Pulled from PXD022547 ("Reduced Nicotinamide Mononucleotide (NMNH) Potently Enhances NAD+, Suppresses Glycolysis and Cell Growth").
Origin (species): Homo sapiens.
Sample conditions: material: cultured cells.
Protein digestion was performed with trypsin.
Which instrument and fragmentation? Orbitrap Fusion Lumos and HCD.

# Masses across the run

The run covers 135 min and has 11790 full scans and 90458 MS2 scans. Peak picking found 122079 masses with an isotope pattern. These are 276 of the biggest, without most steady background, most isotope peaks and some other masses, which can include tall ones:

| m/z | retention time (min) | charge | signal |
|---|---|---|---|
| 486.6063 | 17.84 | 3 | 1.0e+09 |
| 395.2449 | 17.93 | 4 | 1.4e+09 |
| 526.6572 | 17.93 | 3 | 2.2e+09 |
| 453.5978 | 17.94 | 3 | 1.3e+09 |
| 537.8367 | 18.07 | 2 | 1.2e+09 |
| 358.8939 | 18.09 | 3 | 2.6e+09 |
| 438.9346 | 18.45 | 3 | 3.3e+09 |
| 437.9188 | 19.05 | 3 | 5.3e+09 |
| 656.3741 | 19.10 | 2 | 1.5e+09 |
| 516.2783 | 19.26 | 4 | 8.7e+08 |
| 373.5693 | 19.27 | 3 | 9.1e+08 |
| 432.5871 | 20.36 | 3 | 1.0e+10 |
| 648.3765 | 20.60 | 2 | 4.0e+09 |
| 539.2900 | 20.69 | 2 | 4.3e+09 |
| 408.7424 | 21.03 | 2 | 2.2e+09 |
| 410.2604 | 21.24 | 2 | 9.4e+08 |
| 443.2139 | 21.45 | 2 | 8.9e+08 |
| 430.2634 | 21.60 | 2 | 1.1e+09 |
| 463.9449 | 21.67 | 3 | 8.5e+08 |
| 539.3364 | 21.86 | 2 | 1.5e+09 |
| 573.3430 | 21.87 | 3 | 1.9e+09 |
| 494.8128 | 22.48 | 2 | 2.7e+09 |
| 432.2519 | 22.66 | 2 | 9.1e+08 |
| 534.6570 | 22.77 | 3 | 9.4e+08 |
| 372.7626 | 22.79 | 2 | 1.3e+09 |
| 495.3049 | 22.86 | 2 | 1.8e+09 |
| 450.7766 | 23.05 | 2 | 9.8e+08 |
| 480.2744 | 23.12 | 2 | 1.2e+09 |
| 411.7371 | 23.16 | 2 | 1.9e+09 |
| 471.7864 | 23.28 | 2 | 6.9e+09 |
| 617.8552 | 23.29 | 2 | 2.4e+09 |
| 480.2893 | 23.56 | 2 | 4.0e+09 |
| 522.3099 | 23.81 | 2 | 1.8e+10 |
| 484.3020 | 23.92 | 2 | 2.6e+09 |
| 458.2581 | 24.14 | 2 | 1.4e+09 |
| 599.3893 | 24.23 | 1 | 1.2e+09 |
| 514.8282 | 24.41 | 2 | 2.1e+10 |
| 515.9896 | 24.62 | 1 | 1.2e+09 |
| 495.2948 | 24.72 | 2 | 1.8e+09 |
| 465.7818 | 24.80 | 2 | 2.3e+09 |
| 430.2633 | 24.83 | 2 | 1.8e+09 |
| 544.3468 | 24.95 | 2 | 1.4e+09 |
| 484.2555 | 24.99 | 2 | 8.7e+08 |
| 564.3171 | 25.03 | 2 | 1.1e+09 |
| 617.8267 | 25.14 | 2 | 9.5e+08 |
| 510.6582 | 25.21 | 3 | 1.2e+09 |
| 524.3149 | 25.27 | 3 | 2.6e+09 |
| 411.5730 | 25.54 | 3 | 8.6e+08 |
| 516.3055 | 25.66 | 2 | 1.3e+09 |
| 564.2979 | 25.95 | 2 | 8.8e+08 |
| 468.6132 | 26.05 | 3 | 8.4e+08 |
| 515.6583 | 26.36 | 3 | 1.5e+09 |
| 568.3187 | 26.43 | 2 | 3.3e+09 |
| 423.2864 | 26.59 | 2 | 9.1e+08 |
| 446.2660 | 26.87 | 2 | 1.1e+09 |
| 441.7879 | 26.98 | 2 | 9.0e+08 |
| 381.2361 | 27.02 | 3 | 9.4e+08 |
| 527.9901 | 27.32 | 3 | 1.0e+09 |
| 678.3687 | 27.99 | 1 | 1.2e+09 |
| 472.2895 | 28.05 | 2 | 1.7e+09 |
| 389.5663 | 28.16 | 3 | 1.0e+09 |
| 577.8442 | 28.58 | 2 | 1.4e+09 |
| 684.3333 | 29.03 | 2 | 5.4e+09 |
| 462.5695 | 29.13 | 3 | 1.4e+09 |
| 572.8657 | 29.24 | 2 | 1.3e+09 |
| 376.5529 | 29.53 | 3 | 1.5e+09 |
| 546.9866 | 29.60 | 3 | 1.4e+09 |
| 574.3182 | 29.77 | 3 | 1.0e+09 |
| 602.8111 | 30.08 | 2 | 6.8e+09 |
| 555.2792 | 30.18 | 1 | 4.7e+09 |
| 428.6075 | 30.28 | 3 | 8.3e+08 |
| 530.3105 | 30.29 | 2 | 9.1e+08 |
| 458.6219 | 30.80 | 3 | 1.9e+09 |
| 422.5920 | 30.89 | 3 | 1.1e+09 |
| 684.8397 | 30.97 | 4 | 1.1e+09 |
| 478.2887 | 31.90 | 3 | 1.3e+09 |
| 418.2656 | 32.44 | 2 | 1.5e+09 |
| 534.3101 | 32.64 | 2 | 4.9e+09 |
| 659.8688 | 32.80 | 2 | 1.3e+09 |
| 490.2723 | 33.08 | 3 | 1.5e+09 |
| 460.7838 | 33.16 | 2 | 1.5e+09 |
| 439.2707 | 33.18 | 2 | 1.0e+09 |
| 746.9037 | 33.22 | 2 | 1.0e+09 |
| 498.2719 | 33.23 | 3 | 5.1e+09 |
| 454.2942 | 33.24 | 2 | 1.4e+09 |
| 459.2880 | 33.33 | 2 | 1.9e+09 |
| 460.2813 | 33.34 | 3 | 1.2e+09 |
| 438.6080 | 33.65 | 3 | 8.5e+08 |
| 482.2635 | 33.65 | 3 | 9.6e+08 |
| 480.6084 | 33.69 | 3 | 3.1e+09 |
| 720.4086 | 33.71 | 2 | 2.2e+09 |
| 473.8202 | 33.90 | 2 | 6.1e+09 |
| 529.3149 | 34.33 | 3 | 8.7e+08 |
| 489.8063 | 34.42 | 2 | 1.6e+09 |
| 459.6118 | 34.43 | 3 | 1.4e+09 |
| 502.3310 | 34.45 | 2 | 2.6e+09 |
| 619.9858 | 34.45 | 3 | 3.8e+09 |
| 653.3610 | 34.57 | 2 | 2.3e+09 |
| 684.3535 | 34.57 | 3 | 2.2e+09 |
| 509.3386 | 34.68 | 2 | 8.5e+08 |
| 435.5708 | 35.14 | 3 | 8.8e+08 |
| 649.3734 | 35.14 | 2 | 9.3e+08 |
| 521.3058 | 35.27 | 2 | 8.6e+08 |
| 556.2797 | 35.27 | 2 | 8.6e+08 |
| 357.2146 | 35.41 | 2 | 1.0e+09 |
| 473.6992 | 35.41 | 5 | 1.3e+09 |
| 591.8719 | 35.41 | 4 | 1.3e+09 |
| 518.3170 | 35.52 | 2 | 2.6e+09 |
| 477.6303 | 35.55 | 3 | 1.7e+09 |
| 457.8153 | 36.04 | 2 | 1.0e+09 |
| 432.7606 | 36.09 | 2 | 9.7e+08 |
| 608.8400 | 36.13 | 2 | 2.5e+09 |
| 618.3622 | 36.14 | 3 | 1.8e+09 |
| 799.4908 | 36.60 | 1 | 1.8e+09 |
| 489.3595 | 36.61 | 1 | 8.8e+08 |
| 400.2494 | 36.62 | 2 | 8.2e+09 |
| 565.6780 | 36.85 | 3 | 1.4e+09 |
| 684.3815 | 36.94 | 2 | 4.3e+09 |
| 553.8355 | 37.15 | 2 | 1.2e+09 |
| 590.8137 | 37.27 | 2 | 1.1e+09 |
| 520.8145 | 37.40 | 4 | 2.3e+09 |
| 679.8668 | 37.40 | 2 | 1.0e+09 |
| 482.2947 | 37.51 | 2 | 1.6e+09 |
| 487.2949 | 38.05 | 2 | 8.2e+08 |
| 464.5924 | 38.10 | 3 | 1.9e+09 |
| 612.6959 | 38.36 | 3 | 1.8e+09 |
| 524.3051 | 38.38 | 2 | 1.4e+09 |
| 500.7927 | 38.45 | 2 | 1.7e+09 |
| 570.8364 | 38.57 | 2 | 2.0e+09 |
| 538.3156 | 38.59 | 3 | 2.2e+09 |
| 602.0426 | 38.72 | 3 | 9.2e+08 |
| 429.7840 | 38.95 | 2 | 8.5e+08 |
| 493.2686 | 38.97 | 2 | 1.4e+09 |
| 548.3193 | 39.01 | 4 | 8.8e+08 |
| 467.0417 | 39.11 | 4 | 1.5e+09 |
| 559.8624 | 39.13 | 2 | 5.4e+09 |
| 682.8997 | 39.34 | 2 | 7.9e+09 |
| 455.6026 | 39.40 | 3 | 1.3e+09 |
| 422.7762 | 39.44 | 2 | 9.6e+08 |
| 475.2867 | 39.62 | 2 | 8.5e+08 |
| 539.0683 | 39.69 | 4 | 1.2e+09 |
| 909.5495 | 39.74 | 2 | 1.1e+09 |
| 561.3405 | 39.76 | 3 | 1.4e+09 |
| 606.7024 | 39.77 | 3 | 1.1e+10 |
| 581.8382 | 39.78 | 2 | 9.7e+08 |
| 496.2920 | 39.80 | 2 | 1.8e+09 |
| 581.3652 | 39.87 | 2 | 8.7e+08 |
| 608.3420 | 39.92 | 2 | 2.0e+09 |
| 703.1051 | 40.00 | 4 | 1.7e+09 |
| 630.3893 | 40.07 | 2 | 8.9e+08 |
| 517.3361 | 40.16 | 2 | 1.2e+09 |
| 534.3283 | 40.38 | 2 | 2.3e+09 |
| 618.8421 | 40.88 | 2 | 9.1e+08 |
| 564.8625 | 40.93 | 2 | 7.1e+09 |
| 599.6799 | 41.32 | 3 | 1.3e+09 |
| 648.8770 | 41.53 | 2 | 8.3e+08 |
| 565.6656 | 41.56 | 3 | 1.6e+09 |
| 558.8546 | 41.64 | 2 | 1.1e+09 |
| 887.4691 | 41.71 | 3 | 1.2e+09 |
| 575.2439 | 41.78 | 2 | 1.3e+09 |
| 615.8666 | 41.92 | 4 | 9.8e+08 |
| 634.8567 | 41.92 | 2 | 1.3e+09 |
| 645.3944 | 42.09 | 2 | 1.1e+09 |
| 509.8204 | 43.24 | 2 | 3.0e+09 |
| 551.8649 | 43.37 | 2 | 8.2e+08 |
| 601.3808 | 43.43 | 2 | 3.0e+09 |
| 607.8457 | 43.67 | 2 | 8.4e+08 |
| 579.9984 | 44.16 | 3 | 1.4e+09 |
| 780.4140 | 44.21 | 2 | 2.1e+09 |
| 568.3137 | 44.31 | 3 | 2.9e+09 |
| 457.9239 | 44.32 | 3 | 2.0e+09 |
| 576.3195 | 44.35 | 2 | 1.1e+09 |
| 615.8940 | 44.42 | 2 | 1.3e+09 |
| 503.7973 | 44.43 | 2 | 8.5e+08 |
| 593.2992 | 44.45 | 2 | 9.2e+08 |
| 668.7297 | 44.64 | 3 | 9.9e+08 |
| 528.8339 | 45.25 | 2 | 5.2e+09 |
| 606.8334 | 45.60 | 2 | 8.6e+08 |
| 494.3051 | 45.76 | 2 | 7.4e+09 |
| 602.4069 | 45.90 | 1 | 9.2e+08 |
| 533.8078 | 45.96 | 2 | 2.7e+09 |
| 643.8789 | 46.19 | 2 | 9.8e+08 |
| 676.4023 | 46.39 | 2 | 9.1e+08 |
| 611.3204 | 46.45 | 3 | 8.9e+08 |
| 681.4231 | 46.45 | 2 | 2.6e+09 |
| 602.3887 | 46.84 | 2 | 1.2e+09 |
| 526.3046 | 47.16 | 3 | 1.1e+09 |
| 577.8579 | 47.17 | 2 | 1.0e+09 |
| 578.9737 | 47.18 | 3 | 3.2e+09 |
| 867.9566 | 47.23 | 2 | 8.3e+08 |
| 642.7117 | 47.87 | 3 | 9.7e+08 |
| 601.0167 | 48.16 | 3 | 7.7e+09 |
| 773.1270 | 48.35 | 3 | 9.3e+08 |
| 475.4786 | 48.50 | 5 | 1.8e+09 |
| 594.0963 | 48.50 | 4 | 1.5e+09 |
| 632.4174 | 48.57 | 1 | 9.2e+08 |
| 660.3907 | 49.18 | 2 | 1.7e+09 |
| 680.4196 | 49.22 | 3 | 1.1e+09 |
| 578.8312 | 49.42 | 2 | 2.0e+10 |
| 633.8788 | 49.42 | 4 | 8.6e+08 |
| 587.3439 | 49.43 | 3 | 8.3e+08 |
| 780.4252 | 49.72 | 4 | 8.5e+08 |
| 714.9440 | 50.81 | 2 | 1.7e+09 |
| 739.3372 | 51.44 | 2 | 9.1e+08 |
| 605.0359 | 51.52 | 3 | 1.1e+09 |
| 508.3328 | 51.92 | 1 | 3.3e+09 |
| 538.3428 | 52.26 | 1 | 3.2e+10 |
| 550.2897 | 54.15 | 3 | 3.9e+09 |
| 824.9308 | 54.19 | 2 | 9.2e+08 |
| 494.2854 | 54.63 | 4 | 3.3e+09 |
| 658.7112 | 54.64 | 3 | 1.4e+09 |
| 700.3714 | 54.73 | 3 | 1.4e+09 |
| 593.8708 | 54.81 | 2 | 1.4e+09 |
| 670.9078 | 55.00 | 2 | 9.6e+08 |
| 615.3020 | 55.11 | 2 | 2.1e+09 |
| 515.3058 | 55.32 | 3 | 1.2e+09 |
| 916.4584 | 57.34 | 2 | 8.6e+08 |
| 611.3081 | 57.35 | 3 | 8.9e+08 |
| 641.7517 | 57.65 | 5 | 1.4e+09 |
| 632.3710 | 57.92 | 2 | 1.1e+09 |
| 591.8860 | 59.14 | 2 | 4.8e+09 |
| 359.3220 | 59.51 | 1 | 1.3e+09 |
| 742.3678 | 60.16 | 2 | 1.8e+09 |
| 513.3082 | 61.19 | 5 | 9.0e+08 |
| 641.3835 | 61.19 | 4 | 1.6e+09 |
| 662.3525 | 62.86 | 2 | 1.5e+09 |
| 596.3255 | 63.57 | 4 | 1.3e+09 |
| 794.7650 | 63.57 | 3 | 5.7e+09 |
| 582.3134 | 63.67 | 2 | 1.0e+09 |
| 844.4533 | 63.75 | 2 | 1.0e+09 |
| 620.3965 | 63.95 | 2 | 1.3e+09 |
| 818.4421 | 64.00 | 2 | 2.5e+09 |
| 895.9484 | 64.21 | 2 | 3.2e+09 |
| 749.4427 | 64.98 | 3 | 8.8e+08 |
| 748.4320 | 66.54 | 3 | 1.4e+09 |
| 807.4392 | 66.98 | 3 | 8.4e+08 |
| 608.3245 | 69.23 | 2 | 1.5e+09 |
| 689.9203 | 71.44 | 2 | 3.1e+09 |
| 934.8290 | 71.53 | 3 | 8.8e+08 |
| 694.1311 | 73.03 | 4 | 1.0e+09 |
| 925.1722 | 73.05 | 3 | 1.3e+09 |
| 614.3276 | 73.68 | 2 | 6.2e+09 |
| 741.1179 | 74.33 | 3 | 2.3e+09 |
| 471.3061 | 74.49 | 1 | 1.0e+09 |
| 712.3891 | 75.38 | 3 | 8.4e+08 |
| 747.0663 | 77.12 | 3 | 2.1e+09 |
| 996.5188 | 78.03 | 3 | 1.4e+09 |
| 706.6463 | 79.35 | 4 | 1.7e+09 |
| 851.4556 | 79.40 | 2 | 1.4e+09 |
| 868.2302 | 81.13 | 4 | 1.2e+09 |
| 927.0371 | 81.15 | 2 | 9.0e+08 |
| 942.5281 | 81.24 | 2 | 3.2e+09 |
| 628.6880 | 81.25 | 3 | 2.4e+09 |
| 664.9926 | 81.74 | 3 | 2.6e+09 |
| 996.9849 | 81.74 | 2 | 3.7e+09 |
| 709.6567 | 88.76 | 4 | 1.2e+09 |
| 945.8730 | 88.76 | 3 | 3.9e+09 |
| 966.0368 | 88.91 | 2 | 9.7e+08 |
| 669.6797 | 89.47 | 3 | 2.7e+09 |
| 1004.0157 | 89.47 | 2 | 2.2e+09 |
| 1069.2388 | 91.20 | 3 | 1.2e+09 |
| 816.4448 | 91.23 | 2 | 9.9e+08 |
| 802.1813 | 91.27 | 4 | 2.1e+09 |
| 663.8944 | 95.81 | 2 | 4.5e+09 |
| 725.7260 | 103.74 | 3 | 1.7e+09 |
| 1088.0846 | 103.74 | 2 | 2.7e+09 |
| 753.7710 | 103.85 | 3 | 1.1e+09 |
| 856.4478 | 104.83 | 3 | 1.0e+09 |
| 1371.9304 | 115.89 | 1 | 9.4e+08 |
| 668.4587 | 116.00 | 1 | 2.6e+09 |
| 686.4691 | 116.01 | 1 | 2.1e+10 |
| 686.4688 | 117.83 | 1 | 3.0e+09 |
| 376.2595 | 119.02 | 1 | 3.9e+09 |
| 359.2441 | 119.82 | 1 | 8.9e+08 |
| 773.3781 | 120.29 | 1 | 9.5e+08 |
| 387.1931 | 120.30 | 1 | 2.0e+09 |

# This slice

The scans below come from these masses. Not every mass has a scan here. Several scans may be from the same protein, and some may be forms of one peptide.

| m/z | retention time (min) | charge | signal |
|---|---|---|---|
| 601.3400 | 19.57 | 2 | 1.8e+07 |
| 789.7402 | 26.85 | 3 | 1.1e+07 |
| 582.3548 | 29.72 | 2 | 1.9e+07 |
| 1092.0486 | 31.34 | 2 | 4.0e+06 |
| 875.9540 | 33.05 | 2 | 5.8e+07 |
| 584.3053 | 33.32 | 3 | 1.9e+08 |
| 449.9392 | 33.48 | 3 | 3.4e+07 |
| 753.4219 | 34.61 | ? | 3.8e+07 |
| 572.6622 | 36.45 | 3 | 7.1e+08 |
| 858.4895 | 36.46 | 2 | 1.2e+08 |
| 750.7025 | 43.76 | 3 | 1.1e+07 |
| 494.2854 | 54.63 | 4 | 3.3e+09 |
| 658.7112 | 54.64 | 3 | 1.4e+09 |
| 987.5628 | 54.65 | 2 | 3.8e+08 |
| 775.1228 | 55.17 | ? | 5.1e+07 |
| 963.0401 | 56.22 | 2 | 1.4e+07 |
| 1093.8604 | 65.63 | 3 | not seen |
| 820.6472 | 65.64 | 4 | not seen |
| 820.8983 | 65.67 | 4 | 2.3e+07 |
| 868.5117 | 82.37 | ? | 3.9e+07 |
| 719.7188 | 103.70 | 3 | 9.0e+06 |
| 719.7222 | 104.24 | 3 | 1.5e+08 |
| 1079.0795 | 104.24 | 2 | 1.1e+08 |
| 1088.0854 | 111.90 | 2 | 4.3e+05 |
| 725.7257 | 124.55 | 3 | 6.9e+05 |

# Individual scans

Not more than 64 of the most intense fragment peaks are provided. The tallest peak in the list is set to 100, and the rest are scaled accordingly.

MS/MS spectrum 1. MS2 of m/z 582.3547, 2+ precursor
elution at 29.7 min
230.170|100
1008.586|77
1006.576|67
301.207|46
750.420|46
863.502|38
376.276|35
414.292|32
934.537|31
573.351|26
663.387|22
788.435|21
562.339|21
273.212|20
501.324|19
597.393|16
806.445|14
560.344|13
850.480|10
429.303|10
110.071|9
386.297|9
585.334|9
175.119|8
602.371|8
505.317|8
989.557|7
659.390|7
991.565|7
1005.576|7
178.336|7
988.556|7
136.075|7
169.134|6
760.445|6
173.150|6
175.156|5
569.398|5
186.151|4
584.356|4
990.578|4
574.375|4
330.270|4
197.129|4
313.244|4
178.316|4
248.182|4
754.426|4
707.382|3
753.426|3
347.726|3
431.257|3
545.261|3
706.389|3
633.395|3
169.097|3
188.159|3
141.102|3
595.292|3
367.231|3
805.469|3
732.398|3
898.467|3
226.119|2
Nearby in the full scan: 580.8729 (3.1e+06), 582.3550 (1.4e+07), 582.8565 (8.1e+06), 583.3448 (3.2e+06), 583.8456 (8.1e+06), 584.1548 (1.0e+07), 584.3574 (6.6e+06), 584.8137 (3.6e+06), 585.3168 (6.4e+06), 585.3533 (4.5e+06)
Assignments: 230.17 -> tag ion, 273.21 -> a1, 301.21 -> b1, 376.28 -> y1, 386.30 -> a2, 414.29 -> b2, 501.32 -> b3, 505.32 -> y2, 562.34 -> y3, 573.35 -> prec-H2O++, 574.38 -> a4, 584.36 -> b4-H2O, 602.37 -> b4, 659.39 -> b5, 663.39 -> y4, 750.42 -> y5, 760.45 -> a6, 788.44 -> b6, 863.50 -> y6
Best candidate: (tmt)-ALSTGEK(tmt) [almost certain, 99%]

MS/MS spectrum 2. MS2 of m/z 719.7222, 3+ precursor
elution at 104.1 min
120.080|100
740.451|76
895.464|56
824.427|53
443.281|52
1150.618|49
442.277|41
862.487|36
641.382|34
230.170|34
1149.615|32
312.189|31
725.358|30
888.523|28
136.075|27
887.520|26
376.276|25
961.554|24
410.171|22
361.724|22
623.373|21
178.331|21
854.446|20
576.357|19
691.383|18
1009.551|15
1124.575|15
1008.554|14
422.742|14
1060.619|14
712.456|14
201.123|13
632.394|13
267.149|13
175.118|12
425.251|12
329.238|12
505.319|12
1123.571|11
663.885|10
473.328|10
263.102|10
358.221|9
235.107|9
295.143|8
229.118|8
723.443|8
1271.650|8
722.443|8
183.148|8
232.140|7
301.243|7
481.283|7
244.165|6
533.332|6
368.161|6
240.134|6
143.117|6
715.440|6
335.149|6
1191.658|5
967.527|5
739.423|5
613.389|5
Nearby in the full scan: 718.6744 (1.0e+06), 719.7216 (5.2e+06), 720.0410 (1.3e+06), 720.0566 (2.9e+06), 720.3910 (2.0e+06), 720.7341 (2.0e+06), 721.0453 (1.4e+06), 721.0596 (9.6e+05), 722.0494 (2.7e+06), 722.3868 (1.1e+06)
Assignments: 120.08 -> imm F, 175.12 -> y1, 201.12 -> int(TV), 229.12 -> int(DI), 230.17 -> tag ion, 232.14 -> y2, 235.11 -> int(FD-CO), 263.10 -> int(FD), 267.15 -> int(FF-CO), 295.14 -> int(FF), 301.24 -> a1, 329.24 -> b1, 410.17 -> int(FFD), 425.25 -> y4-NH3, 442.28 -> y4, 443.28 -> b2, 613.39 -> a4, 623.37 -> b4-H2O, 641.38 -> b4, 712.46 -> a5, 722.44 -> b5-H2O, 725.36 -> y7, 740.45 -> b5, 824.43 -> y8, 887.52 -> b6, 888.52 -> b6 13C, 895.46 -> y9, 1008.55 -> y10, 1009.55 -> y10 13C, 1123.57 -> y11, 1124.58 -> y11 13C, 1149.62 -> b8
Best candidate: (tmt)-VNPTVFFDIAVD(-h2o)GEPLGR [more likely than not, 70%]; else (tmt)-VNPTVFFDIAVDGE(-h2o)PLGR [less likely, 15%]
Localization is not certain.

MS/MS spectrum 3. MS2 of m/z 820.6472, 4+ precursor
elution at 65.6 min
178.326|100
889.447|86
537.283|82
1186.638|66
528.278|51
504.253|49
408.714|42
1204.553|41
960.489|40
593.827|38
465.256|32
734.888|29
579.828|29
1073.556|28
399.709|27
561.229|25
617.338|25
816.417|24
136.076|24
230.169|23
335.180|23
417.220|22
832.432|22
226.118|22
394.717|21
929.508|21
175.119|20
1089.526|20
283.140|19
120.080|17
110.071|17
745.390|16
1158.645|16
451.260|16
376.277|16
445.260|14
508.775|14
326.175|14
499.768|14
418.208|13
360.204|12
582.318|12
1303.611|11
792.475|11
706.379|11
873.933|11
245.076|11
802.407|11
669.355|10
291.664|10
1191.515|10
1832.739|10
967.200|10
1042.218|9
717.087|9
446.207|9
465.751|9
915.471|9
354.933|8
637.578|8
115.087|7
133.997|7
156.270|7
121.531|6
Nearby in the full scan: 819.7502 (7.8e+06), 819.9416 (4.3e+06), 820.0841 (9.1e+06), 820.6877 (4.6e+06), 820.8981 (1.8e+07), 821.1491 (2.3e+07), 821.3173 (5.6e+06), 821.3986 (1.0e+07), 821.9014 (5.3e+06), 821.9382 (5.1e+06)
Assignments: 110.07 -> imm H, 120.08 -> imm F, 136.08 -> imm Y, 175.12 -> y1, 226.12 -> int(PQ), 230.17 -> tag ion, 245.08 -> int(DE), 283.14 -> int(PQG), 291.66 -> b4++, 326.18 -> b5-H2O++, 335.18 -> b5++, 360.20 -> y3, 399.71 -> b6-H2O++, 408.71 -> b6++, 417.22 -> y4, 445.26 -> b3, 465.26 -> b7++, 499.77 -> b8-H2O++, 504.25 -> y5, 508.78 -> b8++, 528.28 -> b9-H2O++, 537.28 -> b9++, 561.23 -> int(PQGYD), 582.32 -> b4, 593.83 -> b10++, 617.34 -> y6, 669.36 -> b5, 706.38 -> b12++, 734.89 -> b13++, 745.39 -> y7, 816.42 -> b6, 832.43 -> y8, 873.93 -> b15++, 889.45 -> y9, 929.51 -> b7, 960.49 -> y10, 1073.56 -> b9, 1089.53 -> y11, 1158.65 -> a10, 1186.64 -> b10, 1204.55 -> y12, 1303.61 -> y13
Best candidate: (tmt)-SGAHSFISGLPQGYDTEVDEAGSQLSGGQR [almost certain, 99%]

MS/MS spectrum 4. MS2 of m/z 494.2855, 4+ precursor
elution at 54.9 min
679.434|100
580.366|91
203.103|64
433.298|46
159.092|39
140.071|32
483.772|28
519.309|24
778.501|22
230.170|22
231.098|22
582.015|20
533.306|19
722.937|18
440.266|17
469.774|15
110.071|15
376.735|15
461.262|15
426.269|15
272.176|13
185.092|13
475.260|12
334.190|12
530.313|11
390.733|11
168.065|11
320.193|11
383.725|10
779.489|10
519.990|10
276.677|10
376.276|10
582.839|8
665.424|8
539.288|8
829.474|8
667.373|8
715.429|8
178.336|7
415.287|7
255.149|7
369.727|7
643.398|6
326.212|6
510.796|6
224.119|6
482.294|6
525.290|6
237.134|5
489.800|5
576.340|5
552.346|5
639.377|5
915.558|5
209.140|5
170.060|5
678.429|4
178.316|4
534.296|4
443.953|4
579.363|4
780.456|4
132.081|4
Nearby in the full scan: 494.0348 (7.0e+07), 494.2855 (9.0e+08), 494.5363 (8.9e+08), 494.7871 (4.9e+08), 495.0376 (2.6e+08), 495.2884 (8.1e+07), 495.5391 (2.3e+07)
Assignments: 110.07 -> imm H, 159.09 -> imm W, 203.10 -> a2, 209.14 -> int(HV-CO), 230.17 -> tag ion, 231.10 -> b2, 237.13 -> int(HV), 376.28 -> y1, 415.29 -> y2-H2O, 433.30 -> y2, 443.95 -> y8+++, 482.29 -> y9+++, 519.99 -> y10+++, 530.31 -> int(DGK(tmt)), 552.35 -> int(GK(tmt)H), 580.37 -> y3, 582.02 -> y11+++, 643.40 -> int(LDGK(tmt)), 665.42 -> y8++, 667.37 -> int(DGK(tmt)H), 679.43 -> y4, 722.94 -> y9++, 778.50 -> y5, 915.56 -> y6
Best candidate: TEWLDGK(tmt)HVVFGK(tmt) [almost certain, 99%]

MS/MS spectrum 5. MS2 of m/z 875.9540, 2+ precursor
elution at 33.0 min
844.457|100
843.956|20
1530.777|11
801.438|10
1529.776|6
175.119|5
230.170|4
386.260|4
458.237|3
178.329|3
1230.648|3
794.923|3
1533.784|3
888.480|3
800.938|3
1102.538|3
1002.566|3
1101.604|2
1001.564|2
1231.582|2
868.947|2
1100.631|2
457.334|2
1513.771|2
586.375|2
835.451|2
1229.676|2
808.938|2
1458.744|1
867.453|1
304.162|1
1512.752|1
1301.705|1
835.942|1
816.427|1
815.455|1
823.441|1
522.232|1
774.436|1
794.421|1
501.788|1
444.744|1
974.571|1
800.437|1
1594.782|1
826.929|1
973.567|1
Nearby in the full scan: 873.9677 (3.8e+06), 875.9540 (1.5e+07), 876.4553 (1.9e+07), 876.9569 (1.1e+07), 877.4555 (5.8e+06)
Assignments: 175.12 -> y1, 230.17 -> tag ion, 304.16 -> y2, 444.74 -> b6++, 457.33 -> b2, 458.24 -> y4-CH4SO, 522.23 -> y4, 586.38 -> b3, 774.44 -> b5, 843.96 -> prec-CH4SO++, 888.48 -> b6, 973.57 -> a7, 974.57 -> a7 13C, 1001.56 -> b7, 1002.57 -> b7 13C, 1100.63 -> b8, 1229.68 -> b9
Best candidate: VK(tmt)EGMNIVEAM(ox)ER [highly likely, 90%]

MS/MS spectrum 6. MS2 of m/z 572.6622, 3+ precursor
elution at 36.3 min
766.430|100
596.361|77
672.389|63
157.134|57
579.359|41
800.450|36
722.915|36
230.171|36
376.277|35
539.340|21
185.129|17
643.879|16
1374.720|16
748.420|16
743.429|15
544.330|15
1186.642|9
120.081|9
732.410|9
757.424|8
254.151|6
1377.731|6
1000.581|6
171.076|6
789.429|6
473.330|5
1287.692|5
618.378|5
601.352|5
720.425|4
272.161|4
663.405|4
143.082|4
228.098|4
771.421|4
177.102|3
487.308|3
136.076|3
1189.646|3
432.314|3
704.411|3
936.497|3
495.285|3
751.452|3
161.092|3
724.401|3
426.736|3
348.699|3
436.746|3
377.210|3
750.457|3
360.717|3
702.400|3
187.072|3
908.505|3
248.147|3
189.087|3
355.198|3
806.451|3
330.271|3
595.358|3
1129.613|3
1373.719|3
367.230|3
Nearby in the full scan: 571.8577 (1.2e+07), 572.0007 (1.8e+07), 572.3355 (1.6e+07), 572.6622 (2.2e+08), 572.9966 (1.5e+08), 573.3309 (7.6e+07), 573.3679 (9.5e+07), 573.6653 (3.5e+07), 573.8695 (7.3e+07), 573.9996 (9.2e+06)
Assignments: 120.08 -> imm F, 136.08 -> imm Y, 157.13 -> a2, 161.09 -> int(ST-CO), 171.08 -> int(ST-H2O), 185.13 -> b2, 187.07 -> int(GE), 189.09 -> int(ST), 230.17 -> tag ion, 254.15 -> b3-H2O, 272.16 -> b3, 355.20 -> b4-H2O, 376.28 -> y1, 487.31 -> int(EK(tmt)), 539.34 -> y2, 544.33 -> int(GEK(tmt)), 579.36 -> y6++, 596.36 -> y3, 601.35 -> int(GEK(tmt)G), 643.88 -> y7++, 672.39 -> y8++, 722.92 -> y9++, 743.43 -> y4, 757.42 -> y10-H2O++, 766.43 -> y10++, 800.45 -> y5
Best candidate: ALSTGEK(tmt)GFGYK(tmt) [almost certain, 99%]

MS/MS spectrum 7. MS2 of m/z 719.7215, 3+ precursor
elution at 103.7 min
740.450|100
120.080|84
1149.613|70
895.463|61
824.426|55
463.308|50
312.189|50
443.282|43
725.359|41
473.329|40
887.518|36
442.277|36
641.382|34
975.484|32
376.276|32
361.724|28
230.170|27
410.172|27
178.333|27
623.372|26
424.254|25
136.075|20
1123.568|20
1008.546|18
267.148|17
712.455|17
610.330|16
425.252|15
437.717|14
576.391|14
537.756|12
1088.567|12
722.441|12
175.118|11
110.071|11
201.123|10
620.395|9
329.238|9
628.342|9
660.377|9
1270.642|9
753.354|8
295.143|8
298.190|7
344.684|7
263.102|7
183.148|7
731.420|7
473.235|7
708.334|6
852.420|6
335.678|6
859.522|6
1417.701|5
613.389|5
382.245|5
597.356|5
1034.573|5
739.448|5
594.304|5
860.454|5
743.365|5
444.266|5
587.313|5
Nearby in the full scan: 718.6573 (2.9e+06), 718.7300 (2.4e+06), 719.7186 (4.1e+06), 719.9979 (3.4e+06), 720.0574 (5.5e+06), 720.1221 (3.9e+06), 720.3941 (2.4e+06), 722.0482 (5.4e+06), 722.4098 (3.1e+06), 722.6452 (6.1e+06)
Assignments: nothing assigned
Best candidate: not identified

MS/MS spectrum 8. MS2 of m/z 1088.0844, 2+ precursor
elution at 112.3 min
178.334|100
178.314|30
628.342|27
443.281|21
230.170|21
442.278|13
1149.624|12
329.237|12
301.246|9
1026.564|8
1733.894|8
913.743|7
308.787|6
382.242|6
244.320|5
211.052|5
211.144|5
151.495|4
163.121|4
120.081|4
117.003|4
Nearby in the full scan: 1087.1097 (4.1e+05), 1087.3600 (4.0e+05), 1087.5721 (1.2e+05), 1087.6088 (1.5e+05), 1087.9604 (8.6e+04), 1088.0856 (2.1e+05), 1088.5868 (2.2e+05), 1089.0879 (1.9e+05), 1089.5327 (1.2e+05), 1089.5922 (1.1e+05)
Assignments: 120.08 -> imm F, 230.17 -> tag ion, 301.25 -> a1, 329.24 -> b1, 442.28 -> y4, 443.28 -> b2, 628.34 -> y6, 1026.56 -> y10, 1149.62 -> b8, 1733.89 -> b14
Best candidate: (tmt)-VNPTVFFDIAVDGEPLGR [highly likely, 90%]

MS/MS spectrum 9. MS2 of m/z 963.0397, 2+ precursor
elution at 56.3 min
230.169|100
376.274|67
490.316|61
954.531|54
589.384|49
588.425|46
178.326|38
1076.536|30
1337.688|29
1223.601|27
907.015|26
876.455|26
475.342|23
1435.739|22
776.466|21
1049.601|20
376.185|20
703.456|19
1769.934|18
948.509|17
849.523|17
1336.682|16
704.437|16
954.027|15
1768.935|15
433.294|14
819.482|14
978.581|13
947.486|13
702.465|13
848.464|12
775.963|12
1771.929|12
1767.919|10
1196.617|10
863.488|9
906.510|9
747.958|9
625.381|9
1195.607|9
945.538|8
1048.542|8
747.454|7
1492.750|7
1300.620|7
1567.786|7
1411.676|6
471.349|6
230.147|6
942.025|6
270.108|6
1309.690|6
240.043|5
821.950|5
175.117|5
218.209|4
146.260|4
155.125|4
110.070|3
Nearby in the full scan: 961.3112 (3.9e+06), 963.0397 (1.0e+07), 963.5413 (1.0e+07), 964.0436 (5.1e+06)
Assignments: 230.17 -> tag ion, 270.11 -> b3-H2O, 376.27 -> y1, 433.29 -> y2, 490.32 -> y3, 589.38 -> y4, 702.47 -> y5, 747.45 -> y10++, 747.96 -> y10++ 13C, 775.96 -> y11++, 776.47 -> y11++ 13C, 819.48 -> y12++, 848.46 -> a7, 849.52 -> y6, 876.46 -> b7, 906.51 -> y14++, 947.49 -> b8, 954.03 -> prec-H2O++, 954.53 -> prec-NH3++, 978.58 -> y7, 1048.54 -> a9, 1049.60 -> y8, 1076.54 -> b9, 1195.61 -> a10, 1196.62 -> a10 13C, 1223.60 -> b10, 1336.68 -> b11, 1435.74 -> b12
Best candidate: (ac)-ASSSGSK(tmt)AEFIVGGK(tmt) [almost certain, 99%]

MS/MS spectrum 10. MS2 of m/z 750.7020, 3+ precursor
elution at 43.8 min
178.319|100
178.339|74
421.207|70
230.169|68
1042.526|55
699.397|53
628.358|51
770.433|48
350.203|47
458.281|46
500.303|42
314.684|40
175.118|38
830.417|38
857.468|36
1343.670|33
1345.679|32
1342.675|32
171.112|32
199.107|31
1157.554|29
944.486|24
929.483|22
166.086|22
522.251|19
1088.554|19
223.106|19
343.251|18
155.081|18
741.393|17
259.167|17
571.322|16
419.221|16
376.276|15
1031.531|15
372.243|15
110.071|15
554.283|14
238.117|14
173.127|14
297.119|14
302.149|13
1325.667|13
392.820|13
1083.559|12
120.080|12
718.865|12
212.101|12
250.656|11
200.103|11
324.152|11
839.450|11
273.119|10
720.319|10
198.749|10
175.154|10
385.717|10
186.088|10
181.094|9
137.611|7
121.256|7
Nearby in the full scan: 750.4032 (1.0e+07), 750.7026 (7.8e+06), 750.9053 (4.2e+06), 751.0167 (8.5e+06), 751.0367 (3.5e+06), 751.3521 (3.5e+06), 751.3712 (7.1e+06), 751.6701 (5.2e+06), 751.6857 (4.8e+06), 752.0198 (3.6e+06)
Assignments: 120.08 -> imm F, 166.09 -> y1, 223.11 -> y2, 230.17 -> tag ion, 273.12 -> int(SGQ), 324.15 -> y3, 372.24 -> b2, 421.21 -> y4, 500.30 -> b3, 522.25 -> y5, 628.36 -> b4, 699.40 -> b5, 770.43 -> b6, 839.45 -> b7-H2O, 857.47 -> b7, 944.49 -> b8, 1031.53 -> b9, 1088.55 -> b10
Best candidate: (tmt)-AAQQAASSSGQGQQAQTPTGF [almost certain, 99%]

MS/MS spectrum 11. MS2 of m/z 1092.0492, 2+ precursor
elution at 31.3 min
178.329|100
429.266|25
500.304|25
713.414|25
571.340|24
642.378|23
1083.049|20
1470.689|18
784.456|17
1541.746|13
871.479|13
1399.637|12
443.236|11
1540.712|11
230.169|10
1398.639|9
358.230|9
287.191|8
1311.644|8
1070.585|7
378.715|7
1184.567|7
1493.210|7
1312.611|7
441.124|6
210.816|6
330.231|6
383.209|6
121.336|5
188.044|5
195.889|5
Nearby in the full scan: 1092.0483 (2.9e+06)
Assignments: 230.17 -> tag ion, 287.19 -> b1, 330.23 -> a2, 358.23 -> b2, 429.27 -> b3, 443.24 -> y5, 500.30 -> b4, 571.34 -> b5, 642.38 -> b6, 713.41 -> b7, 784.46 -> b8, 871.48 -> b9, 1070.59 -> b12, 1398.64 -> y20, 1399.64 -> y20 13C, 1540.71 -> y22
Best candidate: (tmt)-GAAAAAAASGAAGGGGGGAGAGAPGGGR as its M+1 isotope [highly likely, 90%]

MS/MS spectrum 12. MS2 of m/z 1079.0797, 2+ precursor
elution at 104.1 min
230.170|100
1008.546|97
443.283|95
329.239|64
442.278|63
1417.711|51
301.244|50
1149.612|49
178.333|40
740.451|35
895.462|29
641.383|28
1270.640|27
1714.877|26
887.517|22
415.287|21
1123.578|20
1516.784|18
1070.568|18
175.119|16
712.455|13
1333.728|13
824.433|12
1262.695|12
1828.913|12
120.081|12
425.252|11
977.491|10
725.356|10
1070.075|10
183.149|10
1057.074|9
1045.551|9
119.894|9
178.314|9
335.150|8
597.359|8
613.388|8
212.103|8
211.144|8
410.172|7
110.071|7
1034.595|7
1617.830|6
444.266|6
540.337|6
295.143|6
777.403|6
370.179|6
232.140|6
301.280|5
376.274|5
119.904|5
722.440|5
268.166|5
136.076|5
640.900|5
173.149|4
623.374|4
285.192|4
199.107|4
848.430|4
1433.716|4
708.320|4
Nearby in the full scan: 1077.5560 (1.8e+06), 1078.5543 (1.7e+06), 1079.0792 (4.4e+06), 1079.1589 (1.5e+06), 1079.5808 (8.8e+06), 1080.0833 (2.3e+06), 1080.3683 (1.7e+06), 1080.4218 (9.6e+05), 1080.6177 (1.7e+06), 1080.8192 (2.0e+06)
Relative to scan 8, the neutral mass is about 18.01 Da lighter. Recurring here: scan 8's b1, b2, b8 and y4. Shifted by that mass: scan 8's y10 to 1008.55.
Assignments: 120.08 -> imm F, 175.12 -> y1, 183.15 -> int(PL-CO), 199.11 -> int(PT), 211.14 -> int(PL), 212.10 -> int(NP), 230.17 -> tag ion, 232.14 -> y2, 268.17 -> int(PLG), 295.14 -> int(FF), 301.24 -> a1, 329.24 -> b1, 410.17 -> int(FFD), 415.29 -> a2, 425.25 -> y4-NH3, 442.28 -> y4, 443.28 -> b2, 540.34 -> b3, 613.39 -> a4, 623.37 -> b4-H2O, 641.38 -> b4, 712.46 -> a5, 722.44 -> b5-H2O, 725.36 -> y7, 740.45 -> b5, 824.43 -> y8, 887.52 -> b6, 895.46 -> y9, 1008.55 -> y10, 1034.60 -> b7, 1070.08 -> prec-H2O++, 1070.57 -> prec-NH3++, 1123.58 -> y11, 1149.61 -> b8, 1262.70 -> b9, 1270.64 -> y12, 1333.73 -> b10, 1417.71 -> y13, 1516.78 -> y14, 1617.83 -> y15, 1714.88 -> y16, 1828.91 -> y17
Best candidate: (tmt)-VNPTVFFDIAVD(-h2o)GEPLGR [more likely than not, 75%]; else (tmt)-VNPTVFFDIAVDGE(-h2o)PLGR [less likely, 15%]
Localization is not certain.

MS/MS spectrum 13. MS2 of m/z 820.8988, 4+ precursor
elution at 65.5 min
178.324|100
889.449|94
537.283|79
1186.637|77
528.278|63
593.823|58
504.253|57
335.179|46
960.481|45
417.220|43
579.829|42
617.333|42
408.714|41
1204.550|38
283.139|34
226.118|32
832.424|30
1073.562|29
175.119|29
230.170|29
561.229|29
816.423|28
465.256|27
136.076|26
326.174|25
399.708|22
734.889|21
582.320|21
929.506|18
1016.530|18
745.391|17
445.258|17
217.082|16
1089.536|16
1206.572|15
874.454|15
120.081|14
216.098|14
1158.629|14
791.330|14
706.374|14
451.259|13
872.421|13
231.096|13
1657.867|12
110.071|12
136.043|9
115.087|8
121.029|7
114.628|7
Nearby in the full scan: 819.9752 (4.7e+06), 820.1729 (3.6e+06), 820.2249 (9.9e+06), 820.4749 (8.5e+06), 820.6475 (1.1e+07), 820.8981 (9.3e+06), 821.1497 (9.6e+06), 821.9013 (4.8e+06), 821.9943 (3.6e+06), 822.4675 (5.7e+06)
Assignments: 110.07 -> imm H, 120.08 -> imm F, 136.08 -> imm Y, 175.12 -> y1, 216.10 -> int(SQ), 217.08 -> int(DT), 226.12 -> int(PQ), 230.17 -> tag ion, 231.10 -> int(TE), 283.14 -> int(PQG), 326.17 -> b5-H2O++, 335.18 -> b5++, 399.71 -> b6-H2O++, 408.71 -> b6++, 417.22 -> y4, 445.26 -> b3, 465.26 -> b7++, 504.25 -> y5, 528.28 -> b9-H2O++, 537.28 -> b9++, 561.23 -> int(PQGYD), 582.32 -> b4, 593.82 -> b10++, 617.33 -> y6, 706.37 -> b12++, 734.89 -> b13++, 745.39 -> y7, 816.42 -> b6, 832.42 -> y8, 872.42 -> y9-NH3, 889.45 -> y9, 929.51 -> b7, 960.48 -> y10, 1016.53 -> b8, 1073.56 -> b9, 1089.54 -> y11, 1186.64 -> b10, 1204.55 -> y12
Best candidate: (tmt)-SGAHSFISGLPQGYDTEVDEAGSQLSGGQR as its M+1 isotope [almost certain, 99%]

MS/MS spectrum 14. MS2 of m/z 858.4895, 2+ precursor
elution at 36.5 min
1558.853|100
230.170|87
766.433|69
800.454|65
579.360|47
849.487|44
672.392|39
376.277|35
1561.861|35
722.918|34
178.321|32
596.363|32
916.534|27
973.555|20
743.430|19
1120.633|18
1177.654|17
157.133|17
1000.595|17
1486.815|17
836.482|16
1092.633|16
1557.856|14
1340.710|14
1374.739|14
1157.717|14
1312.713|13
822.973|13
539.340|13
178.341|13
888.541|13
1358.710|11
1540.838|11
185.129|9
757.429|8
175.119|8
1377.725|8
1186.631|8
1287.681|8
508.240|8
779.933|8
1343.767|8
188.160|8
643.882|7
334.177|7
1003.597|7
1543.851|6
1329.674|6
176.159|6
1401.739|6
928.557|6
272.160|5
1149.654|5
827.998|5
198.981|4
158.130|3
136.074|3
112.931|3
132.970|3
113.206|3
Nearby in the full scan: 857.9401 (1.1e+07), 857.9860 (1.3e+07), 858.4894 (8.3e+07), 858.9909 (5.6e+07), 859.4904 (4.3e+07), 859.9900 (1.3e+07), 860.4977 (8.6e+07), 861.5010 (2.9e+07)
Same neutral mass as scan 6, at another charge and at about the same time. Shared peaks include that scan's y3, y4, y5, y6++, y7++, y8++, y9++ and y10++.
Assignments: 136.07 -> imm Y, 157.13 -> a2, 185.13 -> b2, 230.17 -> tag ion, 272.16 -> b3, 376.28 -> y1, 539.34 -> y2, 579.36 -> y6++, 596.36 -> y3, 643.88 -> y7++, 672.39 -> y8++, 722.92 -> y9++, 743.43 -> y4, 757.43 -> y10-H2O++, 766.43 -> y10++, 800.45 -> y5, 822.97 -> y11++, 849.49 -> prec-H2O++, 888.54 -> a7, 916.53 -> b7, 973.56 -> b8, 1092.63 -> a9, 1120.63 -> b9, 1149.65 -> a10, 1157.72 -> y6, 1177.65 -> b10, 1312.71 -> a11, 1340.71 -> b11, 1343.77 -> y8
Best candidate: ALSTGEK(tmt)GFGYK(tmt) [almost certain, 99%]

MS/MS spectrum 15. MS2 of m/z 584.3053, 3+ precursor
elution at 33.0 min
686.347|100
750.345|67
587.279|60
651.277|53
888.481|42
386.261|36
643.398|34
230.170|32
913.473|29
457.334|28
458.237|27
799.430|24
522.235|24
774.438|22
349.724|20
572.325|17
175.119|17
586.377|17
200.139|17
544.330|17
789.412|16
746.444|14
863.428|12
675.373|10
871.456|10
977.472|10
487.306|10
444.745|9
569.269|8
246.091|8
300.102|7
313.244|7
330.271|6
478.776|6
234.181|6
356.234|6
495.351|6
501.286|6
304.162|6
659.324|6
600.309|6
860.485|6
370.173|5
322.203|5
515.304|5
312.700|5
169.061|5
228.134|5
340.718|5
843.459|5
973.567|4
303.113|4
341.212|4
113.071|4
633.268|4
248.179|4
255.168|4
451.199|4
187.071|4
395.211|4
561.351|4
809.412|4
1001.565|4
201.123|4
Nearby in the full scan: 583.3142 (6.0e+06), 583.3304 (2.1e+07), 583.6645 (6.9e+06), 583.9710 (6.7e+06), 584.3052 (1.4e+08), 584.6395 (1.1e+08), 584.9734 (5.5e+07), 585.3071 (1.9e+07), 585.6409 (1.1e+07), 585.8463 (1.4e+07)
Same neutral mass as scan 5, in a different charge state and at about the same time. The peaks in common include scan 5's b3, b5, b6, b6++, b7, y1, y2 and y4.
Assignments: 175.12 -> y1, 230.17 -> tag ion, 303.11 -> int(GMN), 304.16 -> y2, 322.20 -> b4++, 444.75 -> b6++, 451.20 -> y3, 457.33 -> b2, 458.24 -> y4-CH4SO, 501.29 -> b7++, 522.24 -> y4, 544.33 -> int(K(tmt)EG), 586.38 -> b3, 587.28 -> y5-CH4SO, 633.27 -> y5-H2O, 643.40 -> b4, 651.28 -> y5, 675.37 -> int(K(tmt)EGM), 686.35 -> y6-CH4SO, 746.44 -> a5, 750.35 -> y6, 774.44 -> b5, 799.43 -> y7-CH4SO, 860.49 -> a6, 863.43 -> y7, 871.46 -> b6-NH3, 888.48 -> b6, 913.47 -> y8-CH4SO, 973.57 -> a7, 977.47 -> y8, 1001.57 -> b7
Best candidate: VK(tmt)EGMNIVEAM(ox)ER [almost certain, 99%]

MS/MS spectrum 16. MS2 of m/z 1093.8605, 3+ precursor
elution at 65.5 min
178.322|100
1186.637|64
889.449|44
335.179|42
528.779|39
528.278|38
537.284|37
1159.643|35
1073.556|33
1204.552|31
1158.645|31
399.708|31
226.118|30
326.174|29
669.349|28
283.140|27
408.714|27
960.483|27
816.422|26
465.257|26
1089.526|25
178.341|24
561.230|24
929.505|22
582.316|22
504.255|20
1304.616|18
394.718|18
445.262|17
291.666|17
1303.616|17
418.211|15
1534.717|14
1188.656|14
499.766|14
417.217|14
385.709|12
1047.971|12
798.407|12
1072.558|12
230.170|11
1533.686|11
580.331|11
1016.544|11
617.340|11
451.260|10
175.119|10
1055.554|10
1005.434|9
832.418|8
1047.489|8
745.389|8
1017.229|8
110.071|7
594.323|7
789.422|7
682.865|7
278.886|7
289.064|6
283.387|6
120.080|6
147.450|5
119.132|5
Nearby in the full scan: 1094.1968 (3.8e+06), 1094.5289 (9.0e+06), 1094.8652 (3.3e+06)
Same neutral mass as scan 3, in a different charge state and at about the same time. Shared peaks include scan 3's y6, y7, y8, y9, y10, y11, y12 and y13.
Assignments: 110.07 -> imm H, 120.08 -> imm F, 175.12 -> y1, 226.12 -> int(PQ), 230.17 -> tag ion, 283.14 -> int(PQG), 291.67 -> b4++, 326.17 -> b5-H2O++, 335.18 -> b5++, 399.71 -> b6-H2O++, 408.71 -> b6++, 417.22 -> y4, 445.26 -> b3, 465.26 -> b7++, 499.77 -> b8-H2O++, 504.26 -> y5, 528.28 -> b9-H2O++, 528.78 -> b9-H2O++ 13C, 537.28 -> b9++, 561.23 -> int(PQGYD), 582.32 -> b4, 617.34 -> y6, 669.35 -> b5, 745.39 -> y7, 798.41 -> b6-H2O, 816.42 -> b6, 832.42 -> y8, 889.45 -> y9, 929.51 -> b7, 960.48 -> y10, 1016.54 -> b8, 1047.49 -> y20++, 1055.55 -> b9-H2O, 1073.56 -> b9, 1089.53 -> y11, 1158.65 -> a10, 1159.64 -> a10 13C, 1186.64 -> b10, 1204.55 -> y12, 1303.62 -> y13, 1304.62 -> y13 13C, 1533.69 -> y15
Best candidate: (tmt)-SGAHSFISGLPQGYDTEVDEAGSQLSGGQR [almost certain, 99%]

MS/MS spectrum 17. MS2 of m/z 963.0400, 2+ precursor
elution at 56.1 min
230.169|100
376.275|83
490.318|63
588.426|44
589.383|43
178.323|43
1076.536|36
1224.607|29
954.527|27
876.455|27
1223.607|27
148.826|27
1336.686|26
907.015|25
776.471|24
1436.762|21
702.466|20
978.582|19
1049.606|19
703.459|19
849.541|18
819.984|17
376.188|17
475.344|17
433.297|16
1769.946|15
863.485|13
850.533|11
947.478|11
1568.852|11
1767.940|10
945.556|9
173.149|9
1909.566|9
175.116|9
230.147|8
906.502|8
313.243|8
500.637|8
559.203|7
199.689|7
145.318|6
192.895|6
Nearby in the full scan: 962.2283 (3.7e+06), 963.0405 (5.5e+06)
The same precursor as scan 9 and at about the same time. Shared peaks include that scan's y2, y3, y4, y5, y6, y7, y8 and y14++.
Assignments: 230.17 -> tag ion, 376.28 -> y1, 433.30 -> y2, 490.32 -> y3, 589.38 -> y4, 702.47 -> y5, 849.54 -> y6, 876.46 -> b7, 906.50 -> y14++, 947.48 -> b8, 954.53 -> prec-NH3++, 978.58 -> y7, 1049.61 -> y8, 1076.54 -> b9, 1223.61 -> b10, 1224.61 -> b10 13C, 1336.69 -> b11
Best candidate: (ac)-ASSSGSK(tmt)AEFIVGGK(tmt) [almost certain, 99%]

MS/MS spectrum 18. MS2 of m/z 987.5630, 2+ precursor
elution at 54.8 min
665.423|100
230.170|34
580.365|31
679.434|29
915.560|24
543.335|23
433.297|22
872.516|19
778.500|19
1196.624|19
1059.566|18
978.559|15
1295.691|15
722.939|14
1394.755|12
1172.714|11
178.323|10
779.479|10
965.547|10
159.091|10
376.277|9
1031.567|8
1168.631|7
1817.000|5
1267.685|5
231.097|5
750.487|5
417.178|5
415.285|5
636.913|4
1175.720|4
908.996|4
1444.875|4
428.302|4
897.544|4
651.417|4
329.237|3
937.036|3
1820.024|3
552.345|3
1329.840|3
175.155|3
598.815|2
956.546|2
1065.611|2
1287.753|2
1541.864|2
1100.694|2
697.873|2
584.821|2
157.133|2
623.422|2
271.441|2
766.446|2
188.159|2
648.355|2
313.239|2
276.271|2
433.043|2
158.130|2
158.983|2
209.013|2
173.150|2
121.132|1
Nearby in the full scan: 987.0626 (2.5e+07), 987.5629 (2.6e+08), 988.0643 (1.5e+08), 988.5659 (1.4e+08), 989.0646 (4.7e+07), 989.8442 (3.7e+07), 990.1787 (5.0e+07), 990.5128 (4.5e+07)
The same neutral mass as scan 4, in a different charge state and at about the same time. The peaks in common include scan 4's y1, y2, y3, y4, y5, y6, y8++ and y9++.
Assignments: 159.09 -> imm W, 230.17 -> tag ion, 231.10 -> b2, 376.28 -> y1, 415.29 -> y2-H2O, 417.18 -> b3, 433.30 -> y2, 552.35 -> int(GK(tmt)H), 580.37 -> y3, 598.82 -> b8++, 636.91 -> y7++, 648.36 -> b9++, 651.42 -> int(GK(tmt)HV), 665.42 -> y8++, 679.43 -> y4, 722.94 -> y9++, 778.50 -> y5, 779.48 -> y10++, 872.52 -> y11++, 915.56 -> y6, 937.04 -> y12++, 978.56 -> prec-H2O++, 1031.57 -> a7, 1059.57 -> b7, 1168.63 -> a8, 1196.62 -> b8, 1295.69 -> b9, 1329.84 -> y8, 1394.76 -> b10, 1444.88 -> y9
Best candidate: TEWLDGK(tmt)HVVFGK(tmt) [almost certain, 99%]

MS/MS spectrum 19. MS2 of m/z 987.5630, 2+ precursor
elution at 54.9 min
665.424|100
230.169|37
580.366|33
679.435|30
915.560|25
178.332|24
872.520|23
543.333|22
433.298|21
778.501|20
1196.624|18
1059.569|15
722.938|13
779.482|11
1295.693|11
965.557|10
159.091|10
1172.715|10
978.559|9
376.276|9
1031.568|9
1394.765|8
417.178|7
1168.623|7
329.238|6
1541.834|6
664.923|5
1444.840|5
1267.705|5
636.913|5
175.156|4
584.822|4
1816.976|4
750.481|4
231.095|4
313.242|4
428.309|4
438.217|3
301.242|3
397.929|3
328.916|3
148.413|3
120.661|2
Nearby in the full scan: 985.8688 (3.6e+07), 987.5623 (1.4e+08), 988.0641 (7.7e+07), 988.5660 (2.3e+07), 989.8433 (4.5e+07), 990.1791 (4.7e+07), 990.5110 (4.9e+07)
Same precursor as scan 18 and at about the same time. Recurring here: scan 18's y4, y5, y6, y7++, y8++, y9++, y10++ and y11++.
Assignments: 159.09 -> imm W, 230.17 -> tag ion, 231.10 -> b2, 376.28 -> y1, 417.18 -> b3, 433.30 -> y2, 580.37 -> y3, 636.91 -> y7++, 665.42 -> y8++, 679.44 -> y4, 722.94 -> y9++, 778.50 -> y5, 779.48 -> y10++, 872.52 -> y11++, 915.56 -> y6, 978.56 -> prec-H2O++, 1031.57 -> a7, 1059.57 -> b7, 1196.62 -> b8, 1267.71 -> a9, 1295.69 -> b9, 1394.77 -> b10, 1541.83 -> b11
Best candidate: TEWLDGK(tmt)HVVFGK(tmt) [almost certain, 99%]

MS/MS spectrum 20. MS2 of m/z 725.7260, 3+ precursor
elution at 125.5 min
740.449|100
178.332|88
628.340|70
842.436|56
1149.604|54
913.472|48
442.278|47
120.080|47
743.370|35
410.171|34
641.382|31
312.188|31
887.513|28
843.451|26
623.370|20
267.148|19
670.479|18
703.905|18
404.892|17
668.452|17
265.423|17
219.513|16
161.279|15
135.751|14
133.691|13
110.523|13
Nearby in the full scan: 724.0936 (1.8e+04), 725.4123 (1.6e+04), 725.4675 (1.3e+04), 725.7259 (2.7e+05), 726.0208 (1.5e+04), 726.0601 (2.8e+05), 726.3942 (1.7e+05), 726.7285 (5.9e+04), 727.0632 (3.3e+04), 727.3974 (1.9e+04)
The same neutral mass as scan 8, in a different charge state, but 13 min later. Recurring here: scan 8's b8, y4 and y6.
Assignments: 120.08 -> imm F, 410.17 -> int(FFD), 442.28 -> y4, 623.37 -> b4-H2O, 628.34 -> y6, 641.38 -> b4, 740.45 -> b5, 743.37 -> y7, 842.44 -> y8, 887.51 -> b6, 913.47 -> y9, 1149.60 -> b8
Best candidate: (tmt)-VNPTVFFDIAVDGEPLGR [almost certain, 99%]

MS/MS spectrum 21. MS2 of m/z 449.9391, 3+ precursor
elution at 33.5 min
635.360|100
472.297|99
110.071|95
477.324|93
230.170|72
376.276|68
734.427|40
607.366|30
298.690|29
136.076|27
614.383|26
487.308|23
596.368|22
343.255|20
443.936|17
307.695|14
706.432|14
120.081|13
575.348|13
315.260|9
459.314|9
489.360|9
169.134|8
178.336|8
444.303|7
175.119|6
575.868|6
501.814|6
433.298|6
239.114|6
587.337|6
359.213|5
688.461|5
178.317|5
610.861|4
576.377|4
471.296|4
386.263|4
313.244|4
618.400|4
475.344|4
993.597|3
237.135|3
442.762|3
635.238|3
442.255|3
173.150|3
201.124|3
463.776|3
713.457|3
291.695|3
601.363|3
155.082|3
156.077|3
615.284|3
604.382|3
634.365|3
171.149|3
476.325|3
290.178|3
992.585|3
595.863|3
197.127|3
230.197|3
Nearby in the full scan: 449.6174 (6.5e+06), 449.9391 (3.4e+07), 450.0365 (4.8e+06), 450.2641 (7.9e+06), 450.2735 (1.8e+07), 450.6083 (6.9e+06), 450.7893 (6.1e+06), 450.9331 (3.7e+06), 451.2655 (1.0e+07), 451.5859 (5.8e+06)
Assignments: 110.07 -> imm H, 136.08 -> imm Y, 230.17 -> tag ion, 237.14 -> int(VH), 239.11 -> int(HT), 298.69 -> y3-H2O++, 307.70 -> y3++, 315.26 -> a1, 343.26 -> b1, 376.28 -> y1, 443.94 -> prec-H2O+++, 444.30 -> a2, 459.31 -> y2-H2O, 472.30 -> b2, 477.32 -> y2, 596.37 -> y3-H2O, 607.37 -> a3, 614.38 -> y3, 635.36 -> b3, 706.43 -> a4, 713.46 -> y4, 734.43 -> b4
Best candidate: (tmt)-IEYVHTK(tmt) [almost certain, 99%]

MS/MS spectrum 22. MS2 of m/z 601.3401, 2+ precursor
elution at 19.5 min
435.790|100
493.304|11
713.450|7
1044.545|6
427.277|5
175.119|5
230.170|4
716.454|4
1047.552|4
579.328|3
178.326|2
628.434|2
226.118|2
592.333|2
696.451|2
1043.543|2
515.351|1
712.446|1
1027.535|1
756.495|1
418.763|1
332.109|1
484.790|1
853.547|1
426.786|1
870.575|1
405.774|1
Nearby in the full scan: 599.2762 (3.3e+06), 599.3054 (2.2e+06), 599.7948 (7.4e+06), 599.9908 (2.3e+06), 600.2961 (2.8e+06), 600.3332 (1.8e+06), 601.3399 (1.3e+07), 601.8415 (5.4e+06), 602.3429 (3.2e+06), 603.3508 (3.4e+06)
Assignments: 175.12 -> y1, 226.12 -> int(PQ), 230.17 -> tag ion, 332.11 -> b3, 427.28 -> y5-NH3++, 435.79 -> y5++, 484.79 -> y6-NH3++, 493.30 -> y6++, 515.35 -> y2-NH3, 592.33 -> prec-H2O++, 628.43 -> y3-NH3, 756.50 -> y4-NH3, 853.55 -> y5-NH3, 870.58 -> y5
Best candidate: TDDPQLK(tmt)R [about even, 55%]; else something else [about even, 45%]

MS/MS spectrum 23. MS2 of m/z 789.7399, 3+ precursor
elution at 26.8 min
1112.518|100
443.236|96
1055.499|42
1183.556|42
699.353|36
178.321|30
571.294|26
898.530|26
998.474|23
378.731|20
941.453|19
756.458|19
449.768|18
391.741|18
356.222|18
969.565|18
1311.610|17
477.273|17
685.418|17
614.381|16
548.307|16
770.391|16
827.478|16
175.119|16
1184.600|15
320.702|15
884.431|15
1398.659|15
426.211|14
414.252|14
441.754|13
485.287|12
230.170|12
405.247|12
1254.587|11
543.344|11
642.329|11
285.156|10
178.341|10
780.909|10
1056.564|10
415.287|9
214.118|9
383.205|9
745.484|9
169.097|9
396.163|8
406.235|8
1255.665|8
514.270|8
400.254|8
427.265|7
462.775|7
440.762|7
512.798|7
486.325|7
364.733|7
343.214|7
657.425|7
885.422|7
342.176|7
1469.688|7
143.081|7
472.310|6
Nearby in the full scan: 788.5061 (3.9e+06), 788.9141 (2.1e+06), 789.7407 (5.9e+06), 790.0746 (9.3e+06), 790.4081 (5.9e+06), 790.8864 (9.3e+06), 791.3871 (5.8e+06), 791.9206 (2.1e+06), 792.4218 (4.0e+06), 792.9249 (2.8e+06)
Assignments: 143.08 -> int(AA), 169.10 -> int(AP), 175.12 -> y1, 214.12 -> int(AAA), 230.17 -> tag ion, 285.16 -> int(AAAA), 343.21 -> b6++, 378.73 -> b7++, 405.25 -> b8-H2O++, 414.25 -> b8++, 415.29 -> b2, 426.21 -> y5-NH3, 440.76 -> b9-H2O++, 443.24 -> y5, 449.77 -> b9++, 472.31 -> b3, 485.29 -> b10++, 486.33 -> int(K(tmt)GA), 514.27 -> y6, 543.34 -> b4, 548.31 -> b12-H2O++, 571.29 -> y7, 614.38 -> b5, 642.33 -> y8, 657.43 -> a6, 685.42 -> b6, 699.35 -> y9, 756.46 -> b7, 770.39 -> y10, 884.43 -> y12, 898.53 -> b9, 941.45 -> y13, 969.57 -> b10, 998.47 -> y14, 1055.50 -> y15, 1112.52 -> y16, 1183.56 -> y17, 1254.59 -> y18, 1311.61 -> y19, 1398.66 -> y20, 1469.69 -> y21
Best candidate: GK(tmt)GAAAAAAASGAAGGGGGGAGAGAPGGGR [more likely than not, 65%]; else K(tmt)GGAAAAAAASGAAGGGGGGAGAGAPGGGR [less likely, 35%]
These differ by one swap of neighbours.

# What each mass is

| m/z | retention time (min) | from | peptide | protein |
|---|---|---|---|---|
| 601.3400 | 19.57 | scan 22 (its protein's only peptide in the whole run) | TDDPQLK(tmt)R (uncertain) | ATF1, if the peptide is right (rests on one peptide) |
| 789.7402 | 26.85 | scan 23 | GK(tmt)GAAAAAAASGAAGGGGGGAGAGAPGGGR (uncertain) | INTS3, if the peptide is right |
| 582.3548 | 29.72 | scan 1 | (tmt)-ALSTGEK(tmt) | PPIA (or a close relative) |
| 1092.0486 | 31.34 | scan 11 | (tmt)-GAAAAAAASGAAGGGGGGAGAGAPGGGR as its M+1 isotope | INTS3 |
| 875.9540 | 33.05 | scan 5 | VK(tmt)EGMNIVEAM(ox)ER | PPIA |
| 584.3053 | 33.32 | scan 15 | VK(tmt)EGMNIVEAM(ox)ER | PPIA |
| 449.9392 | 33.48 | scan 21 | (tmt)-IEYVHTK(tmt) | CSNK1A1 (or a close relative) |
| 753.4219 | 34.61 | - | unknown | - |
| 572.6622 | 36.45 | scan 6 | ALSTGEK(tmt)GFGYK(tmt) | PPIA |
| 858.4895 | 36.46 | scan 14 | ALSTGEK(tmt)GFGYK(tmt) | PPIA |
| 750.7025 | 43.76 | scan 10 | (tmt)-AAQQAASSSGQGQQAQTPTGF | CSNK1A1 |
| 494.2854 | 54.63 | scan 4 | TEWLDGK(tmt)HVVFGK(tmt) | PPIA |
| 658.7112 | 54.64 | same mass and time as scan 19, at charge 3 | TEWLDGK(tmt)HVVFGK(tmt) | PPIA |
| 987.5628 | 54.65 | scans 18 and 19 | TEWLDGK(tmt)HVVFGK(tmt) | PPIA |
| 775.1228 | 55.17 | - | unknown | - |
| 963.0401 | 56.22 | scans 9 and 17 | (ac)-ASSSGSK(tmt)AEFIVGGK(tmt) | CSNK1A1 (or a close relative) |
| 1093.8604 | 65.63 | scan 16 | (tmt)-SGAHSFISGLPQGYDTEVDEAGSQLSGGQR | TAP1 |
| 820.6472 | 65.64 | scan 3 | (tmt)-SGAHSFISGLPQGYDTEVDEAGSQLSGGQR | TAP1 |
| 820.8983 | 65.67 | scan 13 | (tmt)-SGAHSFISGLPQGYDTEVDEAGSQLSGGQR as its M+1 isotope | TAP1 |
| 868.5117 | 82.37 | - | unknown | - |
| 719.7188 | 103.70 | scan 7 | unknown | - |
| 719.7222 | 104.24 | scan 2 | (tmt)-VNPTVFFDIAVD(-h2o)GEPLGR (site uncertain) | PPIA |
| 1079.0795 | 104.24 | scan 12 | (tmt)-VNPTVFFDIAVD(-h2o)GEPLGR (site uncertain) | PPIA |
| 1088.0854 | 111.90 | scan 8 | (tmt)-VNPTVFFDIAVDGEPLGR | PPIA |
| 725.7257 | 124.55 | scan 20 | (tmt)-VNPTVFFDIAVDGEPLGR | PPIA |

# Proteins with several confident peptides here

- Scans 1, 2, 4, 5, 6, 8, 12, 14, 15, 18, 19 and 20: 5 peptides of Peptidyl-prolyl cis-trans isomerase A (PPIA, P62937). These scans cover residues 2-19, 38-49 and 119-144 of its 165 residues. 1 of the peptides could also come from a close relative.
- Scans 9, 10, 17 and 21: 3 peptides of Isoform 3 of Casein kinase I isoform alpha (CSNK1A1, P48729-3). These scans cover residues 2-16, 124-130 and 305-325 of its 325 residues. 2 of the peptides could also come from a close relative.